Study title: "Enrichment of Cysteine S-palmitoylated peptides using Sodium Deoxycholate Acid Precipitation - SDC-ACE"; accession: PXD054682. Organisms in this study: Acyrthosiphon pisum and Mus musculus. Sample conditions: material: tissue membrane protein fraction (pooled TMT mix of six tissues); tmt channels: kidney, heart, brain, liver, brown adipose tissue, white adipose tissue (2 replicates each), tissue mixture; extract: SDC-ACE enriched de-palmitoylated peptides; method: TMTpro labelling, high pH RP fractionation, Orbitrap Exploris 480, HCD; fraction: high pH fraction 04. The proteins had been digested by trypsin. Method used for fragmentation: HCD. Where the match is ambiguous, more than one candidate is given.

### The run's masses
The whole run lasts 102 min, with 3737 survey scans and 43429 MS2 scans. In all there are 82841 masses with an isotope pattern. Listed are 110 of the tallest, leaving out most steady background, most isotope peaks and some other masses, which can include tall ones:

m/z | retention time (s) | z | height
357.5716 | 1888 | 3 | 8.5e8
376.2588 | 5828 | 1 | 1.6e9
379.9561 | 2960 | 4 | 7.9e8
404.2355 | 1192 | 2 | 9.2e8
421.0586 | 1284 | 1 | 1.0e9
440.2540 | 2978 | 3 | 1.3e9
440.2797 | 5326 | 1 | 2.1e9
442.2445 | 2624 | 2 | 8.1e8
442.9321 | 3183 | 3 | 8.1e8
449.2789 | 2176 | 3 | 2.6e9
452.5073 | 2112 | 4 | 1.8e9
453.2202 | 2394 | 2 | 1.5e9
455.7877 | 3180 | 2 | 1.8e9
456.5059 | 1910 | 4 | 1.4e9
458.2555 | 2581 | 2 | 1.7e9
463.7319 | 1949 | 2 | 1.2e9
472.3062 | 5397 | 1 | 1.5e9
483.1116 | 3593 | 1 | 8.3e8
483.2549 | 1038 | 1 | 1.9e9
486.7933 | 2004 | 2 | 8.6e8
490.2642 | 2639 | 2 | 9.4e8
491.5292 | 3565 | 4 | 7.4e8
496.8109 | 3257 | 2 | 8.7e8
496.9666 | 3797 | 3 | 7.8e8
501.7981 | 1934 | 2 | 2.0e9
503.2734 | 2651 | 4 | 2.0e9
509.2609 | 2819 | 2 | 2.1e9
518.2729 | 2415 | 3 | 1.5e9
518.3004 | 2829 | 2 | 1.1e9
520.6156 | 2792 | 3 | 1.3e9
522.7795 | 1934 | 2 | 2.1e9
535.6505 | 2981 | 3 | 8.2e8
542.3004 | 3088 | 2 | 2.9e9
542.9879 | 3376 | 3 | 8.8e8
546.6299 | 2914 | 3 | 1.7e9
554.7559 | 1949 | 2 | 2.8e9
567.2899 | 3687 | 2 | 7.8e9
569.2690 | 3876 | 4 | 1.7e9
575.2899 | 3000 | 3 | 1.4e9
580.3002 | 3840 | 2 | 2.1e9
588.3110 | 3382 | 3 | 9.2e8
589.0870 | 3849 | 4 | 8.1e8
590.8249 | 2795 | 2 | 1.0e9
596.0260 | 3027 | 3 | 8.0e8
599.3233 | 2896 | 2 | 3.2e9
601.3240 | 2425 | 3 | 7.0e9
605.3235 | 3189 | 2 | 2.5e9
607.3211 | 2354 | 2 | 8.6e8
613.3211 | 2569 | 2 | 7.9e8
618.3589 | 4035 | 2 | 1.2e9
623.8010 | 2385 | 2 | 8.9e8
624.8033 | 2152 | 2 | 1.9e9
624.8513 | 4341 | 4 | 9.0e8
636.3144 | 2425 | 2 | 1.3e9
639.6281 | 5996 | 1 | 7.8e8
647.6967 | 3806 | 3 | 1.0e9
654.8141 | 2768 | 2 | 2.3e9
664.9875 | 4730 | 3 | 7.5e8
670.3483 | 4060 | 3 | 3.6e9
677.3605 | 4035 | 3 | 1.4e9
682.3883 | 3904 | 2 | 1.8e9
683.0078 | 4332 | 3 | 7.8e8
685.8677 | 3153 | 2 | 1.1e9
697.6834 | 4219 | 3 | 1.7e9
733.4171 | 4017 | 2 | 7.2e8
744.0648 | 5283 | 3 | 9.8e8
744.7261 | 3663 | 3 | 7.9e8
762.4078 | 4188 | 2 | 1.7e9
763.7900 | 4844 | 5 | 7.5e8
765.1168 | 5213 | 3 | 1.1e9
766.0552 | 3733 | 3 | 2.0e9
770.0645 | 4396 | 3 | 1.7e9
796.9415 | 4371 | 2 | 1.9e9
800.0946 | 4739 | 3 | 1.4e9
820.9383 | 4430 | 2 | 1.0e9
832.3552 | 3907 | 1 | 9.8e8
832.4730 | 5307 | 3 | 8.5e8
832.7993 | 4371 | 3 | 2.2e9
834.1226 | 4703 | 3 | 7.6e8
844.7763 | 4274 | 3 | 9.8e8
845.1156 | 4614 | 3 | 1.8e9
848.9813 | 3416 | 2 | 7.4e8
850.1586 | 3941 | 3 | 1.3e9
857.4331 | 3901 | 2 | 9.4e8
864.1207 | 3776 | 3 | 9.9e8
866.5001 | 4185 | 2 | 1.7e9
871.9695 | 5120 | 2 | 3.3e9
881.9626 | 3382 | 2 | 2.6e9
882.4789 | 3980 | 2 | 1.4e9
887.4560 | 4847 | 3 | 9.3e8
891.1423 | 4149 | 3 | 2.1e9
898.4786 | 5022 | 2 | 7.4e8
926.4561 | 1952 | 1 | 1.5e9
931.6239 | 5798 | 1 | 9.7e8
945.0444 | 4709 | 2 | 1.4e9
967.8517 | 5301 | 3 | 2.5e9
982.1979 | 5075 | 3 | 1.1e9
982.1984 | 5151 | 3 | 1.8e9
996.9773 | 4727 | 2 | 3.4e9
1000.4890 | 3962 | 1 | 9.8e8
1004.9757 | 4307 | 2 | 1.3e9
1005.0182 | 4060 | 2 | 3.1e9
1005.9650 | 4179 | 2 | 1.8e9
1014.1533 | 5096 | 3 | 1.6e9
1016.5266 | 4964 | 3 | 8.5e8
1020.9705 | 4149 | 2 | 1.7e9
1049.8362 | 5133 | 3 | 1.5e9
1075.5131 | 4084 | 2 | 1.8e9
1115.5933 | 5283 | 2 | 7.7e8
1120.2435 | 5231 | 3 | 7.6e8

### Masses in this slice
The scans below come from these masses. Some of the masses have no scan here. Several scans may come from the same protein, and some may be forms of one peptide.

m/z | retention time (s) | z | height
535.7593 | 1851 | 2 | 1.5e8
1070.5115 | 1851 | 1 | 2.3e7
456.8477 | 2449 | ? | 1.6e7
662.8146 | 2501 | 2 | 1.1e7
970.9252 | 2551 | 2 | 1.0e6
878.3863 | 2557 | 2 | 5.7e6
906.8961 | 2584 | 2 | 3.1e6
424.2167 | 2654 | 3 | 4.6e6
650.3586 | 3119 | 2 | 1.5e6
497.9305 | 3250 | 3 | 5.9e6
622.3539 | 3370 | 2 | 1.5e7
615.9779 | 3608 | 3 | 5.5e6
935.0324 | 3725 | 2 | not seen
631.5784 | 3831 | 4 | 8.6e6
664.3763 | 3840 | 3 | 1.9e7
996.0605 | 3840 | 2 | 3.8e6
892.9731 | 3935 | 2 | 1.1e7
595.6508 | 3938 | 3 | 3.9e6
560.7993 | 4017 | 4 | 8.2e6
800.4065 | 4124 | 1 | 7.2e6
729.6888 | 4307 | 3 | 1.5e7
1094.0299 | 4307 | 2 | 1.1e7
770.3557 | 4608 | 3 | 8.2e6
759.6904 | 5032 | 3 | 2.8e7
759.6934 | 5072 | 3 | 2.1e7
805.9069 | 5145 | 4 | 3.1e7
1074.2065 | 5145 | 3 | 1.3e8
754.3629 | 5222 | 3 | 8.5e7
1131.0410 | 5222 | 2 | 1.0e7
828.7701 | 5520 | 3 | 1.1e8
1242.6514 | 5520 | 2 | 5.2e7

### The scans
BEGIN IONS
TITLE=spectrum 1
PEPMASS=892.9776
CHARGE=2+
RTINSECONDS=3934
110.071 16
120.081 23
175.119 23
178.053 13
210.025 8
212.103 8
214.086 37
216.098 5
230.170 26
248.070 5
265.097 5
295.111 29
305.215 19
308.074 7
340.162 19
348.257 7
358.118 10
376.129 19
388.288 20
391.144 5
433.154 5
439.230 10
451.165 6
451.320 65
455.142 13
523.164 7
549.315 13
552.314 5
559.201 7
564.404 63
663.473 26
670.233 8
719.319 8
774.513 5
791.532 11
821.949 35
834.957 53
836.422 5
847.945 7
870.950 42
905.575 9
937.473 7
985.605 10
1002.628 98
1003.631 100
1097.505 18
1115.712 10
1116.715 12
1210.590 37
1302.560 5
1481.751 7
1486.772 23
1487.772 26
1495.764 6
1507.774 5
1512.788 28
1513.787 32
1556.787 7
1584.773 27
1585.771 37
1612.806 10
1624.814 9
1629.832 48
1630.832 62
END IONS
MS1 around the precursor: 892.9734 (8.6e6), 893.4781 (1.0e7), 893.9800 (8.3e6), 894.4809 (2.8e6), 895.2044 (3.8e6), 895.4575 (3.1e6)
Peak assignments:
* 451.320 = y1
* 564.404 = y2
* 663.473 = y3
* 791.532 = y4
* 905.575 = y5
* 1002.628 = y6
* 1115.712 = y7
* 295.111 = b2
* 455.142 = b3
* 670.233 = b5
* 985.605 = y6-NH3
* 391.144 = b3-CH4SO
* 719.319 = b6-CH4SO
* 340.162 = internal-PNQ
* 358.118 = internal-C[+57.0215]SQ-H2O
* 376.129 = internal-C[+57.0215]SQ
* 439.230 = internal-PNQV
* 523.164 = internal-M[+15.9949]C[+57.0215]SQ
* 552.314 = internal-PNQVL
* 120.081 = imm(F)
* 305.215 = cleaved tag
* 1003.631 = y6 13C
* 1116.715 = y7 13C
Sequences that fit: {"FM[+15.9949]C[+57.0215]SQLPNQVLK[+304.2071]": "90%"}

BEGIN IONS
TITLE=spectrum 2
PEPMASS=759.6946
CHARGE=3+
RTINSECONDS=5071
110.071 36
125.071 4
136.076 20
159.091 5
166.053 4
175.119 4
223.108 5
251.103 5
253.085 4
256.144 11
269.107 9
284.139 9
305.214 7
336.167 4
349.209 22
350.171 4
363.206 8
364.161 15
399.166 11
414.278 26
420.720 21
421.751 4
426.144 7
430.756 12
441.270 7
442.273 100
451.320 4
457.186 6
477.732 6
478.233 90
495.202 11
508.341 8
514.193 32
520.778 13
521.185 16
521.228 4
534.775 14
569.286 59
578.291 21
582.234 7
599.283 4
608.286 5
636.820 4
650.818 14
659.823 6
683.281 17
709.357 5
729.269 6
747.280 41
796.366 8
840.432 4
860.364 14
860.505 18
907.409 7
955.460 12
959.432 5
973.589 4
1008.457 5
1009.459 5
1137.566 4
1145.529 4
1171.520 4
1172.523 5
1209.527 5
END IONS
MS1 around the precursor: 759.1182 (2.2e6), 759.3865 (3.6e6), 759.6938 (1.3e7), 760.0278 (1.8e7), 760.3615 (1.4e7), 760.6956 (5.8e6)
Peak assignments:
* 166.053 = y1
* 253.085 = y2
* 521.185 = y4
* 747.280 = y6
* 860.364 = y7
* 959.432 = y8
* 1209.527 = y10
* 442.273 = b1
* 363.206 = b3^2
* 840.432 = b4
* 420.720 = b4^2
* 955.460 = b5
* 478.233 = b5^2
* 534.775 = b6^2
* 578.291 = b7^2
* 659.823 = b8^2
* 709.357 = b9^2
* 457.186 = y4-CH4SO
* 683.281 = y6-CH4SO
* 729.269 = y6-H2O
* 796.366 = y7-CH4SO
* 1145.529 = y10-CH4SO
* 1137.566 = b7-H2O
* 569.286 = b7-H2O^2
* 650.818 = b8-H2O^2
* 414.278 = a1
* 223.108 = internal-SY-CO
* 251.103 = internal-SY
* 256.144 = internal-PW-CO
* 269.107 = internal-HM
* 284.139 = internal-PW
* 350.171 = internal-SYV
* 364.161 = internal-PEH
* 399.166 = internal-PWD
* 495.202 = internal-PEHM
* 514.193 = internal-PWDD
* 582.234 = internal-PEHMS
* 110.071 = imm(H)
* 136.076 = imm(Y)
* 159.091 = imm(W)
* 305.214 = cleaved tag
Sequences that fit: {"[+304.2071]-HPWDDISYVLPEHMSM[+15.9949]": "98%"}

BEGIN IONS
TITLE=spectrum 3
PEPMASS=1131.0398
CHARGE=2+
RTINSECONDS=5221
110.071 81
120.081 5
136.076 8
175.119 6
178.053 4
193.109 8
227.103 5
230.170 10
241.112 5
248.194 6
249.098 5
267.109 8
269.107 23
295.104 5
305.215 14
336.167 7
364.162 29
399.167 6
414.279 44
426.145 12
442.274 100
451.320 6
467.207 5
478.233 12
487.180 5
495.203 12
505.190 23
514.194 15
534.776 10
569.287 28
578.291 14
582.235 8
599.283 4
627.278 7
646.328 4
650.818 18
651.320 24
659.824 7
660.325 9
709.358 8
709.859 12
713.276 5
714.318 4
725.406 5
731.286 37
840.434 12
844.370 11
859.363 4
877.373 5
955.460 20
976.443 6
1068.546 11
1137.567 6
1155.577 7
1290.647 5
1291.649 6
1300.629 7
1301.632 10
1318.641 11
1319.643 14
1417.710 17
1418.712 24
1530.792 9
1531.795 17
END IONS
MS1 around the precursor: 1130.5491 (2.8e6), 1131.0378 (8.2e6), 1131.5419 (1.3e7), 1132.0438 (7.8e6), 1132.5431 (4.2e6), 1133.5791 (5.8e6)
Against scan 2, this peptide measures about 16.00 Da lighter. Shared peaks include scan 2's b1, b4, b5, b8^2 and b9^2. Shifted by that mass: scan 2's y4 to 505.190, y6 to 731.286, y7 to 844.370.
Peak assignments:
* 505.190 = y4
* 731.286 = y6
* 844.370 = y7
* 442.274 = b1
* 725.406 = b3
* 840.434 = b4
* 955.460 = b5
* 1068.546 = b6
* 1155.577 = b7
* 1318.641 = b8
* 659.824 = b8^2
* 1417.710 = b9
* 709.358 = b9^2
* 1530.792 = b10
* 487.180 = y4-H2O
* 713.276 = y6-H2O
* 1137.567 = b7-H2O
* 1300.629 = b8-H2O
* 650.818 = b8-H2O^2
* 414.279 = a1
* 1290.647 = a8
* 227.103 = internal-PE
* 241.112 = internal-HM-CO
* 249.098 = internal-EH-H2O
* 267.109 = internal-EH
* 269.107 = internal-HM
* 364.162 = internal-PEH
* 399.167 = internal-PWD
* 495.203 = internal-PEHM
* 514.194 = internal-PWDD
* 582.235 = internal-PEHMS
* 627.278 = internal-PWDDI
* 110.071 = imm(H)
* 136.076 = imm(Y)
* 305.215 = cleaved tag
* 651.320 = b8-H2O^2 13C
* 660.325 = b8^2 13C
* 709.859 = b9^2 13C
* 1291.649 = a8 13C
* 1301.632 = b8-H2O 13C
* 1319.643 = b8 13C
* 1418.712 = b9 13C
Sequences that fit: {"[+304.2071]-HPWDDISYVLPEHMSM": "99%"}

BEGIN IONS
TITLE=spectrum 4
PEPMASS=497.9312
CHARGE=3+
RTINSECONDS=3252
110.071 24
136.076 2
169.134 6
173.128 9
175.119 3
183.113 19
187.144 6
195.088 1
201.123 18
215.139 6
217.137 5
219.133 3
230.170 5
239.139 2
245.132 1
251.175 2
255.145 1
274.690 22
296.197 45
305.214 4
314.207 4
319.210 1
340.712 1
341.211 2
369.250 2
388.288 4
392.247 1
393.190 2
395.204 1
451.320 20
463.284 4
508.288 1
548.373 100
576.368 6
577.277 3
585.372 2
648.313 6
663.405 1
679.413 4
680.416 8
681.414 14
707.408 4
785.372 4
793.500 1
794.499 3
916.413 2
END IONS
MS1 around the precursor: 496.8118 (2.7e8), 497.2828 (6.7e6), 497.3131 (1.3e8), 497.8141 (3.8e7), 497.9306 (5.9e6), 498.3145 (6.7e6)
Peak assignments:
* 175.119 = y1
* 577.277 = y4
* 648.313 = y5
* 785.372 = y6
* 393.190 = y6^2
* 916.413 = y7
* 392.247 = b1
* 463.284 = b2
* 576.368 = b3
* 707.408 = b4
* 548.373 = a3
* 679.413 = a4
* 217.137 = internal-LM-CO
* 245.132 = internal-LM
* 110.071 = imm(H)
* 305.214 = cleaved tag
Sequences that fit: {"[+304.2071]-SALMHAC[+57.0215]LER": "99%"}

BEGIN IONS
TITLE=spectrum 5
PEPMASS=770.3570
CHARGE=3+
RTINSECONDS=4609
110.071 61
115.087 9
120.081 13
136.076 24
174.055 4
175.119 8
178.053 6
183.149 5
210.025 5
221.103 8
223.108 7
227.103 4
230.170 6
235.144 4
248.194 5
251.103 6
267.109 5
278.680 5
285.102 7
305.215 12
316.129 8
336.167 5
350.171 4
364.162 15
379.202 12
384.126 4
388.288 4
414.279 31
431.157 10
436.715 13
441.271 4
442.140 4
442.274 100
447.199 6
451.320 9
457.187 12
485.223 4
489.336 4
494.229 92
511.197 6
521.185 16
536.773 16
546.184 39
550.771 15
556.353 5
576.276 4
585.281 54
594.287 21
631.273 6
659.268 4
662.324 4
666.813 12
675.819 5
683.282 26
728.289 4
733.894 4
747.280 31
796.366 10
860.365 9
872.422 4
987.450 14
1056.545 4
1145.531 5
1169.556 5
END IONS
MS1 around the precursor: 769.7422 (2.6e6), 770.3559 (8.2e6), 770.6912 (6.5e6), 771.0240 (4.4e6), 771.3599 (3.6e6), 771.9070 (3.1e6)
Against scan 2, the neutral mass is about 31.99 Da heavier. The peaks in common include scan 2's b1, y4, y6 and y7. Shifted by that mass, divided by the ion's charge: scan 2's b3^2 to 379.202, b4 to 872.422, b4^2 to 436.715, b5 to 987.450, b5^2 to 494.229.
Peak assignments:
* 384.126 = y3
* 521.185 = y4
* 747.280 = y6
* 860.365 = y7
* 442.274 = b1
* 379.202 = b3^2
* 872.422 = b4
* 436.715 = b4^2
* 987.450 = b5
* 494.229 = b5^2
* 550.771 = b6^2
* 594.287 = b7^2
* 675.819 = b8^2
* 457.187 = y4-CH4SO
* 683.282 = y6-CH4SO
* 796.366 = y7-CH4SO
* 1145.531 = y10-CH4SO
* 485.223 = b5-H2O^2
* 1169.556 = b7-H2O
* 585.281 = b7-H2O^2
* 666.813 = b8-H2O^2
* 414.279 = a1
* 223.108 = internal-SY-CO
* 227.103 = internal-PE
* 251.103 = internal-SY
* 267.109 = internal-EH
* 285.102 = internal-HM[+15.9949]
* 316.129 = internal-PW[+31.9898]
* 350.171 = internal-SYV
* 364.162 = internal-PEH
* 431.157 = internal-PW[+31.9898]D
* 511.197 = internal-PEHM[+15.9949]
* 546.184 = internal-PW[+31.9898]DD
* 659.268 = internal-PW[+31.9898]DDI
* 110.071 = imm(H)
* 136.076 = imm(Y)
* 305.215 = cleaved tag
Sequences that fit: {"[+304.2071]-HPW[+31.9898]DDISYVLPEHM[+15.9949]SM": "70%", "[+304.2071]-HPW[+31.9898]DDISYVLPEHMSM[+15.9949]": "15%"}
The peaks do not settle the modification site.

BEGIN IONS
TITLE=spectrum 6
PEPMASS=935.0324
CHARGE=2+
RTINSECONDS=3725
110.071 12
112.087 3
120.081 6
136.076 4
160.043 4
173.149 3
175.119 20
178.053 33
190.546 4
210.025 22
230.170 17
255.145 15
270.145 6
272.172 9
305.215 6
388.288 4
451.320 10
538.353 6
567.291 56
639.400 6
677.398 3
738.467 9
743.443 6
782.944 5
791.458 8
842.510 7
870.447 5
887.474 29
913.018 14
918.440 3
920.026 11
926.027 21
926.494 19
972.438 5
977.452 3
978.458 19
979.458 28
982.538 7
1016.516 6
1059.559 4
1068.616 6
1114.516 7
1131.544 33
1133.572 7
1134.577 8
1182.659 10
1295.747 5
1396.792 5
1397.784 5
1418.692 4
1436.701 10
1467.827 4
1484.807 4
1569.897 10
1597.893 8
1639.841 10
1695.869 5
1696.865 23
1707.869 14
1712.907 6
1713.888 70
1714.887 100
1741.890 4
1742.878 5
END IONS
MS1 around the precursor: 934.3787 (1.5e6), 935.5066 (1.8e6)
Peak assignments:
* 175.119 = y1
* 272.172 = y2
* 743.443 = y7
* 842.510 = y8
* 791.458 = y15^2
* 1397.784 = b14
* 1484.807 = b15
* 1597.893 = b16
* 255.145 = y2-NH3
* 1068.616 = y10-NH3
* 1182.659 = y11-NH3
* 1295.747 = y12-NH3
* 1396.792 = y13-NH3
* 1467.827 = y14-NH3
* 782.944 = y15-NH3^2
* 270.145 = b3-H2O
* 1569.897 = a16
* 926.027 = precursor-H2O^2
* 112.087 = imm(R-NH3)
Sequences that fit: {"LSSPATLNSRVATVSLPR": "90%"}

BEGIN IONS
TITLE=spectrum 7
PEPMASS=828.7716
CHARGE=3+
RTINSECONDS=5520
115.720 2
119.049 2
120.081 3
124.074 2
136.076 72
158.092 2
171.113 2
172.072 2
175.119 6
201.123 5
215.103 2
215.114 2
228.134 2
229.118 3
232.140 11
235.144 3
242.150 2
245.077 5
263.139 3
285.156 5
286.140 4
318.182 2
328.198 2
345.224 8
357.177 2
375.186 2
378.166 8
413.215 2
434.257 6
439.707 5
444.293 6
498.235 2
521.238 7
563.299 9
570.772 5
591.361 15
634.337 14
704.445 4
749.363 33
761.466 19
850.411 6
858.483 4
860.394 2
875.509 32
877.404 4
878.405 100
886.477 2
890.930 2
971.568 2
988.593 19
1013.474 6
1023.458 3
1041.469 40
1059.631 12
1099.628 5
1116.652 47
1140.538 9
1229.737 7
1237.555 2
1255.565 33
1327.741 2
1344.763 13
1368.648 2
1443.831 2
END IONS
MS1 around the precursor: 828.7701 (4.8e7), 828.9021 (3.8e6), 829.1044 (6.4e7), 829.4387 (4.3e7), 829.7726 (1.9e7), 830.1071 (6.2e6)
Peak assignments:
* 175.119 = y1
* 232.140 = y2
* 345.224 = y3
* 444.293 = y4
* 591.361 = y5
* 704.445 = y6
* 761.466 = y7
* 875.509 = y8
* 988.593 = y9
* 1059.631 = y10
* 1116.652 = y11
* 1229.737 = y12
* 1344.763 = y13
* 1443.831 = y14
* 434.257 = b1
* 563.299 = b2
* 634.337 = b3
* 749.363 = b4
* 878.405 = b5
* 1041.469 = b6
* 1140.538 = b7
* 1255.565 = b8
* 1368.648 = b9
* 158.092 = y1-NH3
* 215.114 = y2-NH3
* 328.198 = y3-NH3
* 858.483 = y8-NH3
* 971.568 = y9-NH3
* 1099.628 = y11-NH3
* 1327.741 = y13-NH3
* 860.394 = b5-H2O
* 1023.458 = b6-H2O
* 1237.555 = b8-H2O
* 850.411 = a5
* 1013.474 = a6
* 171.113 = internal-IG
* 172.072 = internal-NG
* 201.123 = internal-DI-CO
* 215.103 = internal-VD
* 228.134 = internal-LN
* 229.118 = internal-DI
* 235.144 = internal-YV-CO
* 242.150 = internal-IGA
* 245.077 = internal-DE
* 263.139 = internal-YV
* 285.156 = internal-LNG
* 286.140 = internal-DIG
* 318.182 = internal-GIF
* 357.177 = internal-DIGA
* 378.166 = internal-YVD
* 120.081 = imm(F)
* 136.076 = imm(Y)
Sequences that fit: {"[+304.2071]-EEADEYVDIGALNGIFVLGR": "99%"}

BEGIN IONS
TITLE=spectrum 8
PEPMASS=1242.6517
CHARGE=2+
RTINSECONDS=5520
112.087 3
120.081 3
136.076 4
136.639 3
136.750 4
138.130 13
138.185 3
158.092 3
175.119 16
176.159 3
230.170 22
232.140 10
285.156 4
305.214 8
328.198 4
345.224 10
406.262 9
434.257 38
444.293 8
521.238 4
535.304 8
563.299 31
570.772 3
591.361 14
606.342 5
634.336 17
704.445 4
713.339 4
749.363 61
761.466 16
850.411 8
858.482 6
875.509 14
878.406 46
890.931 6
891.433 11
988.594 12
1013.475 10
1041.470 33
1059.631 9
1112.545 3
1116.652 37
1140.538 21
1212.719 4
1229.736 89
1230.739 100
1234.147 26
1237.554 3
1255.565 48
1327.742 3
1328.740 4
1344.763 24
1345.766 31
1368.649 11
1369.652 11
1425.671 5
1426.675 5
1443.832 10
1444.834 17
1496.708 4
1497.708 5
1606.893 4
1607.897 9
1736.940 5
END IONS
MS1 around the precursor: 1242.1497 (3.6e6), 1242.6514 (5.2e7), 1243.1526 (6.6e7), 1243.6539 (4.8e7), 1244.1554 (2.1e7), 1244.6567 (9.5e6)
Same neutral mass as scan 7, in a different charge state and at about the same time. Recurring here: scan 7's y7, y8, y9, y10, y11, y12, y13 and y14.
Peak assignments:
* 175.119 = y1
* 232.140 = y2
* 345.224 = y3
* 444.293 = y4
* 591.361 = y5
* 704.445 = y6
* 761.466 = y7
* 875.509 = y8
* 988.594 = y9
* 1059.631 = y10
* 1116.652 = y11
* 1229.736 = y12
* 1344.763 = y13
* 1443.832 = y14
* 1606.893 = y15
* 434.257 = b1
* 563.299 = b2
* 634.336 = b3
* 749.363 = b4
* 878.406 = b5
* 1041.470 = b6
* 1140.538 = b7
* 1255.565 = b8
* 1368.649 = b9
* 1425.671 = b10
* 1496.708 = b11
* 158.092 = y1-NH3
* 328.198 = y3-NH3
* 858.482 = y8-NH3
* 1212.719 = y12-NH3
* 1327.742 = y13-NH3
* 1237.554 = b8-H2O
* 406.262 = a1
* 535.304 = a2
* 606.342 = a3
* 850.411 = a5
* 1013.475 = a6
* 1112.545 = a7
* 1234.147 = precursor-NH3^2
* 285.156 = internal-LNG
* 112.087 = imm(R-NH3)
* 120.081 = imm(F)
* 136.076 = imm(Y)
* 305.214 = cleaved tag
* 1230.739 = y12 13C
* 1328.740 = y13-NH3 13C
* 1345.766 = y13 13C
* 1369.652 = b9 13C
* 1426.675 = b10 13C
* 1444.834 = y14 13C
* 1497.708 = b11 13C
Sequences that fit: {"[+304.2071]-EEADEYVDIGALNGIFVLGR": "99%"}

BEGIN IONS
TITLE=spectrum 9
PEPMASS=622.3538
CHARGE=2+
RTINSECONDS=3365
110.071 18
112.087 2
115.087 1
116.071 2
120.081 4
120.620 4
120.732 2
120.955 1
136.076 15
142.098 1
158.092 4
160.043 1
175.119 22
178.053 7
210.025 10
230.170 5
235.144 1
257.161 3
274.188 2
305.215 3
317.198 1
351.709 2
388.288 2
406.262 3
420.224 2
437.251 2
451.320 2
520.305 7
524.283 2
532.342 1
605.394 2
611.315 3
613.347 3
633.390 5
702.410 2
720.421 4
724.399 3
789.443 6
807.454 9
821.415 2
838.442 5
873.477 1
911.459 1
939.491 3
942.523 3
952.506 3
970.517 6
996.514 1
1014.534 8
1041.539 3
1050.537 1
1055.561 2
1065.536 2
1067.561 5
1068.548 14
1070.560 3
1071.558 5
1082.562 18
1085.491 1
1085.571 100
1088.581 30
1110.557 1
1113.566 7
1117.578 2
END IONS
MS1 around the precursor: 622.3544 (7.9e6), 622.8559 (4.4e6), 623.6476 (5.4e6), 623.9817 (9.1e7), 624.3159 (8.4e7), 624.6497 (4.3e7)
Peak assignments:
* 175.119 = y1
* 274.188 = y2
* 437.251 = y3
* 524.283 = y4
* 611.315 = y5
* 724.399 = y6
* 838.442 = y7
* 406.262 = b1
* 520.305 = b2
* 633.390 = b3
* 720.421 = b4
* 807.454 = b5
* 970.517 = b6
* 158.092 = y1-NH3
* 257.161 = y2-NH3
* 420.224 = y3-NH3
* 821.415 = y7-NH3
* 702.410 = b4-H2O
* 789.443 = b5-H2O
* 952.506 = b6-H2O
* 605.394 = a3
* 942.523 = a6
* 613.347 = precursor-H2O^2
* 112.087 = imm(R-NH3)
* 136.076 = imm(Y)
* 305.215 = cleaved tag
Sequences that fit: {"[+304.2071]-TNISSYVR": "99%"}

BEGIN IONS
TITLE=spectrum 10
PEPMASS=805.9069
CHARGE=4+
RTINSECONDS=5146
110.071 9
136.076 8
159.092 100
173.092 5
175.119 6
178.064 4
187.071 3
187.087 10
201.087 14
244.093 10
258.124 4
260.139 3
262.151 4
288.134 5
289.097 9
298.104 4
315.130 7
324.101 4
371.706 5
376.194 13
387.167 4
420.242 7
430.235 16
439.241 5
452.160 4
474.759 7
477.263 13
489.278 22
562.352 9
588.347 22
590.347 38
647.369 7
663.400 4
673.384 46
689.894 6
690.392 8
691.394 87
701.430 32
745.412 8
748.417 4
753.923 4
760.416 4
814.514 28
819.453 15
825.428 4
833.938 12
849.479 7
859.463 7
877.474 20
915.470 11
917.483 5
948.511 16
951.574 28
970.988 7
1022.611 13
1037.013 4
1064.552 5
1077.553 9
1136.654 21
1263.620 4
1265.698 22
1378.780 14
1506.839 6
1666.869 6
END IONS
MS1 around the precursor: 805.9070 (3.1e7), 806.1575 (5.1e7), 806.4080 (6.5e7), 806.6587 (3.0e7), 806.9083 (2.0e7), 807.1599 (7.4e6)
Peak assignments:
* 175.119 = y1
* 262.151 = y2
* 376.194 = y3
* 489.278 = y4
* 588.347 = y5
* 701.430 = y6
* 814.514 = y7
* 951.574 = y8
* 1022.611 = y9
* 1136.654 = y10
* 1265.698 = y11
* 1378.780 = y12
* 689.894 = y12^2
* 1506.839 = y13
* 753.923 = y13^2
* 1666.869 = y14
* 833.938 = y14^2
* 915.470 = y15^2
* 1037.013 = y17^2
* 420.242 = b1
* 477.263 = b2
* 590.347 = b3
* 691.394 = b4
* 877.474 = b5
* 948.511 = b6
* 1077.553 = b7
* 1263.620 = b9
* 745.412 = y13-NH3^2
* 825.428 = y14-NH3^2
* 970.988 = y16-NH3^2
* 673.384 = b4-H2O
* 859.463 = b5-H2O
* 562.352 = a3
* 663.400 = a4
* 849.479 = a5
* 173.092 = internal-AE-CO
* 187.071 = internal-AD
* 201.087 = internal-AE
* 244.093 = internal-DQ
* 258.124 = internal-WA
* 260.139 = internal-TW-CO
* 288.134 = internal-TW
* 289.097 = internal-C[+57.0215]Q
* 315.130 = internal-ADQ
* 324.101 = internal-YC[+57.0215]
* 387.167 = internal-WAE
* 452.160 = internal-QYC[+57.0215]
* 110.071 = imm(H)
* 136.076 = imm(Y)
* 159.092 = imm(W)
* 690.392 = y12^2 13C
Sequences that fit: {"[+304.2071]-DGLTWAEADQYC[+57.0215]QLENAHLLVINSR": "99%"}

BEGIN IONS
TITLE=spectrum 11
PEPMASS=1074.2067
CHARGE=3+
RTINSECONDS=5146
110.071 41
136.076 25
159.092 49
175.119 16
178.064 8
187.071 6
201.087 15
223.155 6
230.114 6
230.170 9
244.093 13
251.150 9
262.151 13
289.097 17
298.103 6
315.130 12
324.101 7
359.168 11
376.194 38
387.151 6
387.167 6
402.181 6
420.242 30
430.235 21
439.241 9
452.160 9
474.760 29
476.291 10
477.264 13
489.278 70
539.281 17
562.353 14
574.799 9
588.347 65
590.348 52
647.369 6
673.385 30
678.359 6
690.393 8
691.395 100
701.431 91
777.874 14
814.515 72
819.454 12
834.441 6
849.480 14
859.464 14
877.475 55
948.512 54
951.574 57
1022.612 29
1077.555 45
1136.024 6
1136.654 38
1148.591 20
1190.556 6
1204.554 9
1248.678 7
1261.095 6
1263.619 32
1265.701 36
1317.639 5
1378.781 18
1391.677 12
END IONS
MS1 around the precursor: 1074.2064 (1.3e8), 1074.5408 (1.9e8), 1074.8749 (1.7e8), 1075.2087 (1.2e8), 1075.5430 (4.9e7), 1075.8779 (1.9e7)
Same neutral mass as scan 10, at another charge and at about the same time. Shared peaks include scan 10's y5, y6, y7, y8, y9, y10, y11 and y12.
Peak assignments:
* 175.119 = y1
* 262.151 = y2
* 376.194 = y3
* 489.278 = y4
* 588.347 = y5
* 701.431 = y6
* 814.515 = y7
* 951.574 = y8
* 476.291 = y8^2
* 1022.612 = y9
* 1136.654 = y10
* 1265.701 = y11
* 1378.781 = y12
* 420.242 = b1
* 477.264 = b2
* 590.348 = b3
* 691.395 = b4
* 877.475 = b5
* 948.512 = b6
* 1077.555 = b7
* 1148.591 = b8
* 1263.619 = b9
* 1391.677 = b10
* 359.168 = y3-NH3
* 1248.678 = y11-NH3
* 673.385 = b4-H2O
* 859.464 = b5-H2O
* 562.353 = a3
* 849.480 = a5
* 187.071 = internal-AD
* 201.087 = internal-AE
* 223.155 = internal-HL-CO
* 244.093 = internal-DQ
* 251.150 = internal-HL
* 289.097 = internal-C[+57.0215]Q
* 315.130 = internal-ADQ
* 324.101 = internal-YC[+57.0215]
* 387.151 = internal-AEAD
* 387.167 = internal-WAE
* 402.181 = internal-C[+57.0215]QL
* 452.160 = internal-QYC[+57.0215]
* 110.071 = imm(H)
* 136.076 = imm(Y)
* 159.092 = imm(W)
Sequences that fit: {"[+304.2071]-DGLTWAEADQYC[+57.0215]QLENAHLLVINSR": "99%"}

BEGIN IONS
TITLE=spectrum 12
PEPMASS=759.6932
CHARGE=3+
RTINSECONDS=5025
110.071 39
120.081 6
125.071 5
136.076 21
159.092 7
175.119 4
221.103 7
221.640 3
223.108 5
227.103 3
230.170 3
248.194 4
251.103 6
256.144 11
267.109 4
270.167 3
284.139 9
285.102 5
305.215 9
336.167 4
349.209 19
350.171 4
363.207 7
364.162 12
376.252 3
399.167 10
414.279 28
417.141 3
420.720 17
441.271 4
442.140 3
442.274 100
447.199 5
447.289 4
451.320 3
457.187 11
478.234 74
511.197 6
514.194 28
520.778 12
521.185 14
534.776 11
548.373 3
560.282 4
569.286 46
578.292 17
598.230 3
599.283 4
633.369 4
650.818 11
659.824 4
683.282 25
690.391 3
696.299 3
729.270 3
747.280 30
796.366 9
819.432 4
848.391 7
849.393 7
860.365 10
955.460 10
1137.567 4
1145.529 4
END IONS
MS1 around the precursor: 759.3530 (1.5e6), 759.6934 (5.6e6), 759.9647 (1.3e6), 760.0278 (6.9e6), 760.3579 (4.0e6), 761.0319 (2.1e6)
Same precursor as scan 2. A modification may sit on another residue here, which would move the fragments between the two sites. Recurring here: scan 2's b5, b5^2, b6^2, b7^2, b8^2, y4, y6 and y7.
Peak assignments:
* 521.185 = y4
* 747.280 = y6
* 860.365 = y7
* 442.274 = b1
* 221.640 = b1^2
* 270.167 = b2^2
* 363.207 = b3^2
* 420.720 = b4^2
* 955.460 = b5
* 478.234 = b5^2
* 534.776 = b6^2
* 578.292 = b7^2
* 659.824 = b8^2
* 457.187 = y4-CH4SO
* 683.282 = y6-CH4SO
* 729.270 = y6-H2O
* 796.366 = y7-CH4SO
* 1145.529 = y10-CH4SO
* 1137.567 = b7-H2O
* 569.286 = b7-H2O^2
* 650.818 = b8-H2O^2
* 414.279 = a1
* 223.108 = internal-SY-CO
* 227.103 = internal-PE
* 251.103 = internal-SY
* 256.144 = internal-PW-CO
* 267.109 = internal-EH
* 284.139 = internal-PW
* 285.102 = internal-HM[+15.9949]
* 350.171 = internal-SYV
* 364.162 = internal-PEH
* 399.167 = internal-PWD
* 417.141 = internal-WDD
* 511.197 = internal-PEHM[+15.9949]
* 514.194 = internal-PWDD
* 598.230 = internal-PEHM[+15.9949]S
* 110.071 = imm(H)
* 136.076 = imm(Y)
* 159.092 = imm(W)
* 305.215 = cleaved tag
Sequences that fit: {"[+304.2071]-HPWDDISYVLPEHM[+15.9949]SM": "90%", "[+304.2071]-HPWDDISYVLPEHMSM[+15.9949]": "10%"}
The peaks do not settle the modification site.

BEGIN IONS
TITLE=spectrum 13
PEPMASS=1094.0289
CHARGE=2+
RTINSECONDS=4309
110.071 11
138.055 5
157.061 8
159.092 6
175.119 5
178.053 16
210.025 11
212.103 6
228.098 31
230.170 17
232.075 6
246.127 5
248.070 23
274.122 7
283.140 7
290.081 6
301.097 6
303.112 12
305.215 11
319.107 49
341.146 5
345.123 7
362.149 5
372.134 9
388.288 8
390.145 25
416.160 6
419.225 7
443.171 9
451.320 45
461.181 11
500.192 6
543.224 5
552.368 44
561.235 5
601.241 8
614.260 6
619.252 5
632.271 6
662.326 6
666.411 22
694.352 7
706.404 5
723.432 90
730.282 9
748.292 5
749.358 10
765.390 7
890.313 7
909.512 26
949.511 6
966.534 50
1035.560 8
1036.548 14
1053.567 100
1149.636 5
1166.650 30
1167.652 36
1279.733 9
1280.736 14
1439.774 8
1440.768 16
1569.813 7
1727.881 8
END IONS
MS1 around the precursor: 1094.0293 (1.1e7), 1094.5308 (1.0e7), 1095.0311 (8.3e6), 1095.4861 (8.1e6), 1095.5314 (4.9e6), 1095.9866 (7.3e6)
Peak assignments:
* 451.320 = y1
* 552.368 = y2
* 666.411 = y3
* 723.432 = y4
* 909.512 = y5
* 966.534 = y6
* 1053.567 = y7
* 1166.650 = y8
* 1279.733 = y9
* 1439.774 = y10
* 248.070 = b2
* 319.107 = b3
* 390.145 = b4
* 461.181 = b5
* 619.252 = b7
* 748.292 = b8
* 706.404 = y4-NH3
* 949.511 = y6-NH3
* 1035.560 = y7-H2O
* 1036.548 = y7-NH3
* 301.097 = b3-H2O
* 372.134 = b4-H2O
* 443.171 = b5-H2O
* 500.192 = b6-H2O
* 601.241 = b7-H2O
* 730.282 = b8-H2O
* 890.313 = b9-H2O
* 362.149 = a4
* 232.075 = internal-C[+57.0215]A
* 246.127 = internal-C[+57.0215]L-CO
* 274.122 = internal-C[+57.0215]L
* 290.081 = internal-EC[+57.0215]
* 303.112 = internal-C[+57.0215]AA
* 159.092 = imm(W)
* 305.215 = cleaved tag
* 1167.652 = y8 13C
Sequences that fit: {"SC[+57.0215]AAAGTEC[+57.0215]LISGWGNTK[+304.2071]": "99%"}

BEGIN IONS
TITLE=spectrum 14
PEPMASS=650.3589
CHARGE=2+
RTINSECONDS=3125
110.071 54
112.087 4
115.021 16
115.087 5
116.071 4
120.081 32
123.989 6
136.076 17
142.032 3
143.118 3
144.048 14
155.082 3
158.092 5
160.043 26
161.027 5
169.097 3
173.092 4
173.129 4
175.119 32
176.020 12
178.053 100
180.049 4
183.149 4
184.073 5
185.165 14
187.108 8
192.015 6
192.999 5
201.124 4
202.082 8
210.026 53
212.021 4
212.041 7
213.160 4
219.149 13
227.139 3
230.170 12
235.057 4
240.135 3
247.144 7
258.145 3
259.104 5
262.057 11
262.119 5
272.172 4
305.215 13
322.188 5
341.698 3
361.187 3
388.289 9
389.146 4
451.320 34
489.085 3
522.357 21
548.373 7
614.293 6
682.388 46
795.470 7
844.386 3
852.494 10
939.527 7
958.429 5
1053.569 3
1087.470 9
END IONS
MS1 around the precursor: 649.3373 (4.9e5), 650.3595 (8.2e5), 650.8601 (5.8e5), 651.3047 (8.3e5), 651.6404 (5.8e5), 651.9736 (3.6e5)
Peak assignments:
* 451.320 = y1
* 522.357 = y2
* 682.388 = y3
* 795.470 = y4
* 852.494 = y5
* 939.527 = y6
* 1053.569 = y7
* 247.144 = b2
* 361.187 = b3
* 219.149 = a2
* 240.135 = internal-SGI-H2O
* 258.145 = internal-SGI
* 259.104 = internal-NSG
* 120.081 = imm(F)
* 305.215 = cleaved tag
Sequences that fit: {"VFNSGIC[+57.0215]AK[+304.2071]": "99%"}

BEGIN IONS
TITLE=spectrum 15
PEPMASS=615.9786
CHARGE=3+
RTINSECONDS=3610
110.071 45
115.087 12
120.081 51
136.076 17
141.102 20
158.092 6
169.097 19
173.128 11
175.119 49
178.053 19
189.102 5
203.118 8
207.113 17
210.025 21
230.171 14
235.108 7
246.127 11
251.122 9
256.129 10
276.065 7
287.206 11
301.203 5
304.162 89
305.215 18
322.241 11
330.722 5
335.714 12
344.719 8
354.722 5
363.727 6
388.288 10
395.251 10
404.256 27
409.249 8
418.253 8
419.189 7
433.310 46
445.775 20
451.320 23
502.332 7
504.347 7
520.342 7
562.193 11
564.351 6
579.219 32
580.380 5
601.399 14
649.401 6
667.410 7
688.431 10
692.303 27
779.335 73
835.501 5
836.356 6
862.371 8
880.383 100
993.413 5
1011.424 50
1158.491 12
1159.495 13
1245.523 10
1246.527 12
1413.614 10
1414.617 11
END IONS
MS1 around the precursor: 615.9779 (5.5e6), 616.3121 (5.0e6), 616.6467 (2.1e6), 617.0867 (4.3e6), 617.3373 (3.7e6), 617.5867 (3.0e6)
Peak assignments:
* 175.119 = y1
* 304.162 = y2
* 419.189 = y3
* 579.219 = y4
* 692.303 = y5
* 779.335 = y6
* 880.383 = y7
* 1011.424 = y8
* 1158.491 = y9
* 1245.523 = y10
* 1413.614 = y12
* 433.310 = b1
* 601.399 = b3
* 301.203 = b3^2
* 688.431 = b4
* 344.719 = b4^2
* 835.501 = b5
* 418.253 = b5^2
* 158.092 = y1-NH3
* 562.193 = y4-NH3
* 862.371 = y7-H2O
* 993.413 = y8-H2O
* 335.714 = b4-H2O^2
* 409.249 = b5-H2O^2
* 141.102 = internal-PA-CO
* 169.097 = internal-PA
* 207.113 = internal-SF-CO
* 235.108 = internal-SF
* 256.129 = internal-PAS
* 276.065 = internal-C[+57.0215]D
* 120.081 = imm(F)
* 305.215 = cleaved tag
* 1159.495 = y9 13C
* 1246.527 = y10 13C
* 1414.617 = y12 13C
Sequences that fit: {"[+304.2071]-KPASFMTSIC[+57.0215]DER": "90%", "K[+304.2071]PASFMTSIC[+57.0215]DER": "5%"}
The peaks do not settle the modification site.

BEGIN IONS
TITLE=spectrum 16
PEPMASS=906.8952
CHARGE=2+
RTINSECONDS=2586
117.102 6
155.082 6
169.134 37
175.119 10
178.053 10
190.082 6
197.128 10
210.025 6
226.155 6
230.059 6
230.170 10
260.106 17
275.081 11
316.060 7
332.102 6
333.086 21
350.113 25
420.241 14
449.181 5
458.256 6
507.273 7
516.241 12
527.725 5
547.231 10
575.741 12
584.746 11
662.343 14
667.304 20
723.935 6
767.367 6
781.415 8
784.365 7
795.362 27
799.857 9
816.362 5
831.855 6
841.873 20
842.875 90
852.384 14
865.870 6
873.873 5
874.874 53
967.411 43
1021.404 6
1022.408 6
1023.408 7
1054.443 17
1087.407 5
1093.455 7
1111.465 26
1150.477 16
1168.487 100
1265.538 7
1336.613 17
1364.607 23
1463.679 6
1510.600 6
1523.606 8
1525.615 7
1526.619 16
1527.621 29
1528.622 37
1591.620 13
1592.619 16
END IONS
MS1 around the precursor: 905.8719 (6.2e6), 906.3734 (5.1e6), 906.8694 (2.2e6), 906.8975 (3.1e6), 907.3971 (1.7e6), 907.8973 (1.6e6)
Peak assignments:
* 190.082 = y2
* 350.113 = y3
* 449.181 = y4
* 420.241 = b1
* 507.273 = b2
* 667.304 = b3
* 795.362 = b4
* 852.384 = b5
* 967.411 = b6
* 1054.443 = b7
* 1111.465 = b8
* 1168.487 = b9
* 1265.538 = b10
* 1364.607 = b11
* 1463.679 = b12
* 332.102 = y3-H2O
* 333.086 = y3-NH3
* 1093.455 = b8-H2O
* 1150.477 = b9-H2O
* 767.367 = a4
* 1336.613 = a11
Sequences that fit: {"[+304.2071]-DSC[+57.0215]QGDSGGPVVC[+57.0215]NG": "99%"}

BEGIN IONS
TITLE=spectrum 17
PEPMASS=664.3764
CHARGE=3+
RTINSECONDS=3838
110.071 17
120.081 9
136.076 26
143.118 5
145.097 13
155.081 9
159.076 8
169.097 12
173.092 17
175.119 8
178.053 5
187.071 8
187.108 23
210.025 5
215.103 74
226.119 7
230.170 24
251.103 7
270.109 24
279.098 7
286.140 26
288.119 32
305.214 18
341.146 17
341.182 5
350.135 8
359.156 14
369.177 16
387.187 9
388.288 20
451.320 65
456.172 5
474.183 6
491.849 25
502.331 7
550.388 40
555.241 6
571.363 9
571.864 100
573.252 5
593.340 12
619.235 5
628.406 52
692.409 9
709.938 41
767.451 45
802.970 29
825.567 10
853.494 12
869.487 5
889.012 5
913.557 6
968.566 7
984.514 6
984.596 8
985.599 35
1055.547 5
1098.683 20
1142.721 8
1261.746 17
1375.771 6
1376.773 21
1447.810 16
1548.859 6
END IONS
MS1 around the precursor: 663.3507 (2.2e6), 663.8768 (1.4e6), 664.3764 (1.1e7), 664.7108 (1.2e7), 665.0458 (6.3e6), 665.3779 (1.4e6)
Peak assignments:
* 451.320 = y1
* 550.388 = y2
* 491.849 = y3^2
* 1142.721 = y4
* 571.864 = y4^2
* 628.406 = y5^2
* 709.938 = y6^2
* 767.451 = y7^2
* 802.970 = y8^2
* 853.494 = y9^2
* 889.012 = y10^2
* 215.103 = b2
* 286.140 = b3
* 387.187 = b4
* 573.252 = b6
* 369.177 = b4-H2O
* 555.241 = b6-H2O
* 187.108 = a2
* 145.097 = internal-AT-CO
* 155.081 = internal-AT-H2O
* 159.076 = internal-DA-CO
* 173.092 = internal-AT
* 187.071 = internal-DA
* 251.103 = internal-DY-CO
* 270.109 = internal-DAT-H2O
* 279.098 = internal-DY
* 288.119 = internal-DAT
* 350.135 = internal-ADY
* 359.156 = internal-DATA
* 593.340 = internal-C[+57.0215]K[+304.2071]
* 692.409 = internal-C[+57.0215]K[+304.2071]V
* 869.487 = internal-YIC[+57.0215]K[+304.2071]
* 136.076 = imm(Y)
* 305.214 = cleaved tag
Sequences that fit: {"VDATADYIC[+57.0215]K[+304.2071]VK[+304.2071]": "99%"}

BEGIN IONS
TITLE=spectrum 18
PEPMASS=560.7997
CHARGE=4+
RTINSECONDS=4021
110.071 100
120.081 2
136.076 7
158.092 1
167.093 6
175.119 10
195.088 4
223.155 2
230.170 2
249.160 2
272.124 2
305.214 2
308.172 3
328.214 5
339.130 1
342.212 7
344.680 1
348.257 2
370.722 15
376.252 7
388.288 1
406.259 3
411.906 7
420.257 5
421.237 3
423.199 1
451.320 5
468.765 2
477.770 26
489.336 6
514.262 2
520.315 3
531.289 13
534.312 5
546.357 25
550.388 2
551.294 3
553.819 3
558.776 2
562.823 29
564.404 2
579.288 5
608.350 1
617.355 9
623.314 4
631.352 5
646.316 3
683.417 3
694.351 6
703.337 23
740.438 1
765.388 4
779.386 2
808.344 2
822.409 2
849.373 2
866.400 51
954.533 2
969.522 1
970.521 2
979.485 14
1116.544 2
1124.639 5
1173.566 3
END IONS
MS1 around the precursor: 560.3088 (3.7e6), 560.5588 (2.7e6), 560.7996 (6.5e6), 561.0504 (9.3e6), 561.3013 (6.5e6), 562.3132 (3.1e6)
Peak assignments:
* 175.119 = y1
* 531.289 = y4
* 646.316 = y5
* 703.337 = y6
* 866.400 = y7
* 979.485 = y8
* 1116.544 = y9
* 558.776 = y9^2
* 1173.566 = y10
* 779.386 = y14^2
* 376.252 = b1
* 489.336 = b2
* 546.357 = b3
* 683.417 = b4
* 342.212 = b4^2
* 740.438 = b5
* 370.722 = b5^2
* 420.257 = b6^2
* 954.533 = b7
* 477.770 = b7^2
* 534.312 = b8^2
* 1124.639 = b9
* 562.823 = b9^2
* 631.352 = b10^2
* 421.237 = b10^3
* 158.092 = y1-NH3
* 514.262 = y4-NH3
* 849.373 = y7-NH3
* 468.765 = b7-H2O^2
* 553.819 = b9-H2O^2
* 348.257 = a1
* 167.093 = internal-GH-CO
* 195.088 = internal-GH
* 272.124 = internal-GVD
* 308.172 = internal-LGH
* 423.199 = internal-DLGH
* 110.071 = imm(H)
* 136.076 = imm(Y)
* 305.214 = cleaved tag
Sequences that fit: {"[+304.2071]-ALGHGVDLGHIYGDNLER": "99%"}

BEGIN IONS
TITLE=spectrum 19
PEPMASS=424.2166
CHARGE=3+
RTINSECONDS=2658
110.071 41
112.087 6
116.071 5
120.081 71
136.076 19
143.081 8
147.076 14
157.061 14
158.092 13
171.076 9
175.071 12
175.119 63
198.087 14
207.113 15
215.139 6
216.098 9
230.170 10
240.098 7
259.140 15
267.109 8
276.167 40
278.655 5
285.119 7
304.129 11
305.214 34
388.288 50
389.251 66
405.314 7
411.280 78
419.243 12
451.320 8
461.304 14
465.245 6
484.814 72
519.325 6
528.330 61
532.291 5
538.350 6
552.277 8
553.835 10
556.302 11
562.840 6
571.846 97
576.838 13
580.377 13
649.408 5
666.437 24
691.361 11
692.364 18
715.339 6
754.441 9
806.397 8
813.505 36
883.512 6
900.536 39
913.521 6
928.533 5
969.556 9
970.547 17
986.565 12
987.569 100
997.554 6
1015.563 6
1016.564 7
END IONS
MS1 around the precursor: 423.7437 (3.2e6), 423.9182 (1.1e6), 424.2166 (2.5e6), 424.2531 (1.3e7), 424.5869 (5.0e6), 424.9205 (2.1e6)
Peak assignments:
* 175.119 = y1
* 419.243 = y3
* 556.302 = y4
* 278.655 = y4^2
* 806.397 = y6
* 465.245 = b1
* 552.277 = b2
* 715.339 = b3
* 158.092 = y1-NH3
* 110.071 = imm(H)
* 112.087 = imm(R-NH3)
* 136.076 = imm(Y)
* 305.214 = cleaved tag
Sequences that fit: {"[+304.2071]-C[+57.0215]SYHLMR": "90%"}

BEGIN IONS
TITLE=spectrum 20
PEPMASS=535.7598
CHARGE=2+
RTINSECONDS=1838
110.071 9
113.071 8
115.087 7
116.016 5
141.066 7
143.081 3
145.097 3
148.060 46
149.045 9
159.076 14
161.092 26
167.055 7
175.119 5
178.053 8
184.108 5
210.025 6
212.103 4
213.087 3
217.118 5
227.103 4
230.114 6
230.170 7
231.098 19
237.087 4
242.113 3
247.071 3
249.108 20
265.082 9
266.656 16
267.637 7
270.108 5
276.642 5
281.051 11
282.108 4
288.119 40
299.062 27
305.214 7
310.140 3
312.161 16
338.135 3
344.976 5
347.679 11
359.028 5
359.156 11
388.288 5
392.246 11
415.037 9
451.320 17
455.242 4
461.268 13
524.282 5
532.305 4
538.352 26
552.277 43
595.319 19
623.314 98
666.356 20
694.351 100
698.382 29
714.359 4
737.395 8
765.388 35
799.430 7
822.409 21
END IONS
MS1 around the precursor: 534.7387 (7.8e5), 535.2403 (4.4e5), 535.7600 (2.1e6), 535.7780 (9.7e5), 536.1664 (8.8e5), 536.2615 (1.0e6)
Peak assignments:
* 148.060 = y1
* 249.108 = y2
* 392.246 = b1
* 552.277 = b2
* 623.314 = b3
* 694.351 = b4
* 765.388 = b5
* 822.409 = b6
* 231.098 = y2-H2O
* 288.119 = y3-H2O
* 359.156 = y4-H2O
* 524.282 = a2
* 595.319 = a3
* 666.356 = a4
* 737.395 = a5
* 115.087 = internal-AA-CO
* 141.066 = internal-GT-H2O
* 143.081 = internal-AA
* 159.076 = internal-GT
* 212.103 = internal-AGT-H2O
* 230.114 = internal-AGT
* 305.214 = cleaved tag
Sequences that fit: {"[+304.2071]-SC[+57.0215]AAAGTE": "99%"}

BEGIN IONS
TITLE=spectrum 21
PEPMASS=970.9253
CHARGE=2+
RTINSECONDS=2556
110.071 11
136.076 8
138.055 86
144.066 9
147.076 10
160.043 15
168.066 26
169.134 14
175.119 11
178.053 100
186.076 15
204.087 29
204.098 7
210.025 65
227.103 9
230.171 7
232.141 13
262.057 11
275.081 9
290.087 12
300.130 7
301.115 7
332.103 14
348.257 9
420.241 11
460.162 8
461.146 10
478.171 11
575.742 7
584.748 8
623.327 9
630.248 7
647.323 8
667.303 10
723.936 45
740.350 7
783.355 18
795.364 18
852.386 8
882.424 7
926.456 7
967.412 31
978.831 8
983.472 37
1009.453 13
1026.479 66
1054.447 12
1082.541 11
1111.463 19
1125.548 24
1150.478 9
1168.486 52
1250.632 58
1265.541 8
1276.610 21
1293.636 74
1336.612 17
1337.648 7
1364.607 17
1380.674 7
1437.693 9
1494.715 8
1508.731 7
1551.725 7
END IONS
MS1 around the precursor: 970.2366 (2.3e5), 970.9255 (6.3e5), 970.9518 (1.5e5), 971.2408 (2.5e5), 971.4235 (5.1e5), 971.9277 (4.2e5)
Compared with scan 16, this peptide measures about 128.06 Da heavier. The peaks in common include scan 16's b4, b5, b6, b7, b8, b9, b10 and b11. Moved by the same mass: scan 16's y3 to 478.171 (y4 here).
Peak assignments:
* 147.076 = y1
* 204.098 = y2
* 478.171 = y4
* 420.241 = b1
* 667.303 = b3
* 795.364 = b4
* 852.386 = b5
* 967.412 = b6
* 1054.447 = b7
* 1111.463 = b8
* 1168.486 = b9
* 1265.541 = b10
* 1364.607 = b11
* 300.130 = y3-H2O
* 301.115 = y3-NH3
* 460.162 = y4-H2O
* 461.146 = y4-NH3
* 1150.478 = b9-H2O
* 1336.612 = a11
Sequences that fit: {"[+304.2071]-DSC[+57.0215]QGDSGGPVVC[+57.0215]NGQ": "99%"}

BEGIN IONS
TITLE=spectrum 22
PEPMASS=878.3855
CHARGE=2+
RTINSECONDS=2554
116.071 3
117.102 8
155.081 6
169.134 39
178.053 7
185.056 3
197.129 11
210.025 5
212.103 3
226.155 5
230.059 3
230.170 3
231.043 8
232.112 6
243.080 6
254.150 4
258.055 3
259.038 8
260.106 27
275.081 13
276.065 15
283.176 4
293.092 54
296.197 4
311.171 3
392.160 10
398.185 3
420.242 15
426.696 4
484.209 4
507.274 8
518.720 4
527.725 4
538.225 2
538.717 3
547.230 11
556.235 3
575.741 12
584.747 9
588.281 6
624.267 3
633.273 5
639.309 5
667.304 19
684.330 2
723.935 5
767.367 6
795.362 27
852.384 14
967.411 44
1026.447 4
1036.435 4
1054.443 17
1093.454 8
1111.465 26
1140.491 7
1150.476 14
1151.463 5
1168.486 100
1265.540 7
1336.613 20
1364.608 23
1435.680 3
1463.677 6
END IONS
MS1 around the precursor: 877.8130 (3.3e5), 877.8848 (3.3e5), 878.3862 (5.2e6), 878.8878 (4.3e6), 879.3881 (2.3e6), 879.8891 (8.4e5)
Compared with scan 16, the neutral mass is about 57.02 Da lighter. The peaks in common include scan 16's b5, b6, b7, b8, b9, b10, b11 and b12. Moved by the same mass: that scan's y3 to 293.092 (y2 here), y4 to 392.160 (y3 here).
Peak assignments:
* 293.092 = y2
* 392.160 = y3
* 588.281 = y5
* 420.242 = b1
* 507.274 = b2
* 667.304 = b3
* 795.362 = b4
* 852.384 = b5
* 967.411 = b6
* 1054.443 = b7
* 1111.465 = b8
* 1168.486 = b9
* 1265.540 = b10
* 1364.608 = b11
* 1463.677 = b12
* 275.081 = y2-H2O
* 276.065 = y2-NH3
* 1036.435 = b7-H2O
* 1093.454 = b8-H2O
* 1150.476 = b9-H2O
* 1151.463 = b9-NH3
* 639.309 = a3
* 767.367 = a4
* 1026.447 = a7
* 1140.491 = a9
* 1336.613 = a11
* 1435.680 = a12
* 155.081 = internal-GP
* 169.134 = internal-PV-CO
* 197.129 = internal-PV
* 212.103 = internal-GGP
* 232.112 = internal-VC[+57.0215]-CO
* 254.150 = internal-GPV
* 260.106 = internal-VC[+57.0215]
* 296.197 = internal-PVV
* 311.171 = internal-GGPV
Sequences that fit: {"[+304.2071]-DSC[+57.0215]QGDSGGPVVC[+57.0215]N": "99%"}

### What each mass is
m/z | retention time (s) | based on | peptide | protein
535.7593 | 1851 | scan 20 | [+304.2071]-SC[+57.0215]AAAGTE | Trypsin (P00761) of Sus scrofa, a contaminant
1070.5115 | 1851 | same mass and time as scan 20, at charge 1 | [+304.2071]-SC[+57.0215]AAAGTE | Trypsin (P00761) of Sus scrofa, a contaminant
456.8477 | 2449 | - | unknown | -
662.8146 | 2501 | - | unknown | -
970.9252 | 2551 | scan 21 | [+304.2071]-DSC[+57.0215]QGDSGGPVVC[+57.0215]NGQ | Trypsin (P00761) of Sus scrofa (or a close relative), a contaminant
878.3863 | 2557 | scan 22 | [+304.2071]-DSC[+57.0215]QGDSGGPVVC[+57.0215]N | Trypsin (P00761) of Sus scrofa (or a close relative), a contaminant
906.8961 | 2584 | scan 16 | [+304.2071]-DSC[+57.0215]QGDSGGPVVC[+57.0215]NG | Trypsin (P00761) of Sus scrofa (or a close relative), a contaminant
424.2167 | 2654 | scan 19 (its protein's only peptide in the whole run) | [+304.2071]-C[+57.0215]SYHLMR | Eif4e3 (rests on one peptide)
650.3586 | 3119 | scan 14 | VFNSGIC[+57.0215]AK[+304.2071] | Gimap4
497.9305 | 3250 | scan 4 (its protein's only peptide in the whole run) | [+304.2071]-SALMHAC[+57.0215]LER | Ankrd34b (rests on one peptide)
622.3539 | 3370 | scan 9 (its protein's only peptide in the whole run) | [+304.2071]-TNISSYVR | Lpin1 (rests on one peptide)
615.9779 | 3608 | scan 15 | [+304.2071]-KPASFMTSIC[+57.0215]DER (site uncertain) | Acly
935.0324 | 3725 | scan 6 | LSSPATLNSRVATVSLPR | Trypsin (P00761) of Sus scrofa, a contaminant
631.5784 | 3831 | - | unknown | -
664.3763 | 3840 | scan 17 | VDATADYIC[+57.0215]K[+304.2071]VK[+304.2071] | Acly
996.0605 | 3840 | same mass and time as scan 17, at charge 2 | VDATADYIC[+57.0215]K[+304.2071]VK[+304.2071] | Acly
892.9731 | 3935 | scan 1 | FM[+15.9949]C[+57.0215]SQLPNQVLK[+304.2071] | Ehd4
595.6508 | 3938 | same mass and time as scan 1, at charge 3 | FM[+15.9949]C[+57.0215]SQLPNQVLK[+304.2071] | Ehd4
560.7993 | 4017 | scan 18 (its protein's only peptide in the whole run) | [+304.2071]-ALGHGVDLGHIYGDNLER | Ptgs1 (rests on one peptide)
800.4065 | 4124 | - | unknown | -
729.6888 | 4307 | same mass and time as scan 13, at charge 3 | SC[+57.0215]AAAGTEC[+57.0215]LISGWGNTK[+304.2071] | Trypsin (P00761) of Sus scrofa, a contaminant
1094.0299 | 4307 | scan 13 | SC[+57.0215]AAAGTEC[+57.0215]LISGWGNTK[+304.2071] | Trypsin (P00761) of Sus scrofa, a contaminant
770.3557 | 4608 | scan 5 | [+304.2071]-HPW[+31.9898]DDISYVLPEHM[+15.9949]SM (site uncertain) | Acly
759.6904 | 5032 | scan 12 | [+304.2071]-HPWDDISYVLPEHM[+15.9949]SM (site uncertain) | Acly
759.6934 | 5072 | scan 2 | [+304.2071]-HPWDDISYVLPEHMSM[+15.9949] | Acly
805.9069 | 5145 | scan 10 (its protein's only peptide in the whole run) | [+304.2071]-DGLTWAEADQYC[+57.0215]QLENAHLLVINSR | Asgr2 (rests on one peptide)
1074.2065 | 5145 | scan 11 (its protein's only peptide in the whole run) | [+304.2071]-DGLTWAEADQYC[+57.0215]QLENAHLLVINSR | Asgr2 (rests on one peptide)
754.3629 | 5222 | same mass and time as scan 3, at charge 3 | [+304.2071]-HPWDDISYVLPEHMSM | Acly
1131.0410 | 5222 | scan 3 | [+304.2071]-HPWDDISYVLPEHMSM | Acly
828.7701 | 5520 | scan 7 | [+304.2071]-EEADEYVDIGALNGIFVLGR | Acly
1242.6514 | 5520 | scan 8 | [+304.2071]-EEADEYVDIGALNGIFVLGR | Acly

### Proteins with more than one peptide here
- Scans 2, 3, 5, 7, 8, 12, 15 and 17: 4 peptides of ATP-citrate synthase (Acly, Q91V92). These scans cover residues 221-232, 826-838, 1036-1055 and 1076-1091 of its 1091 residues.
- Scans 6, 13, 16, 20, 21 and 22: 6 peptides of Trypsin (P00761, Sus scrofa), a common contaminant. These scans cover residues 98-133 and 179-194 of its 231 residues. 3 of the peptides could also come from a close relative.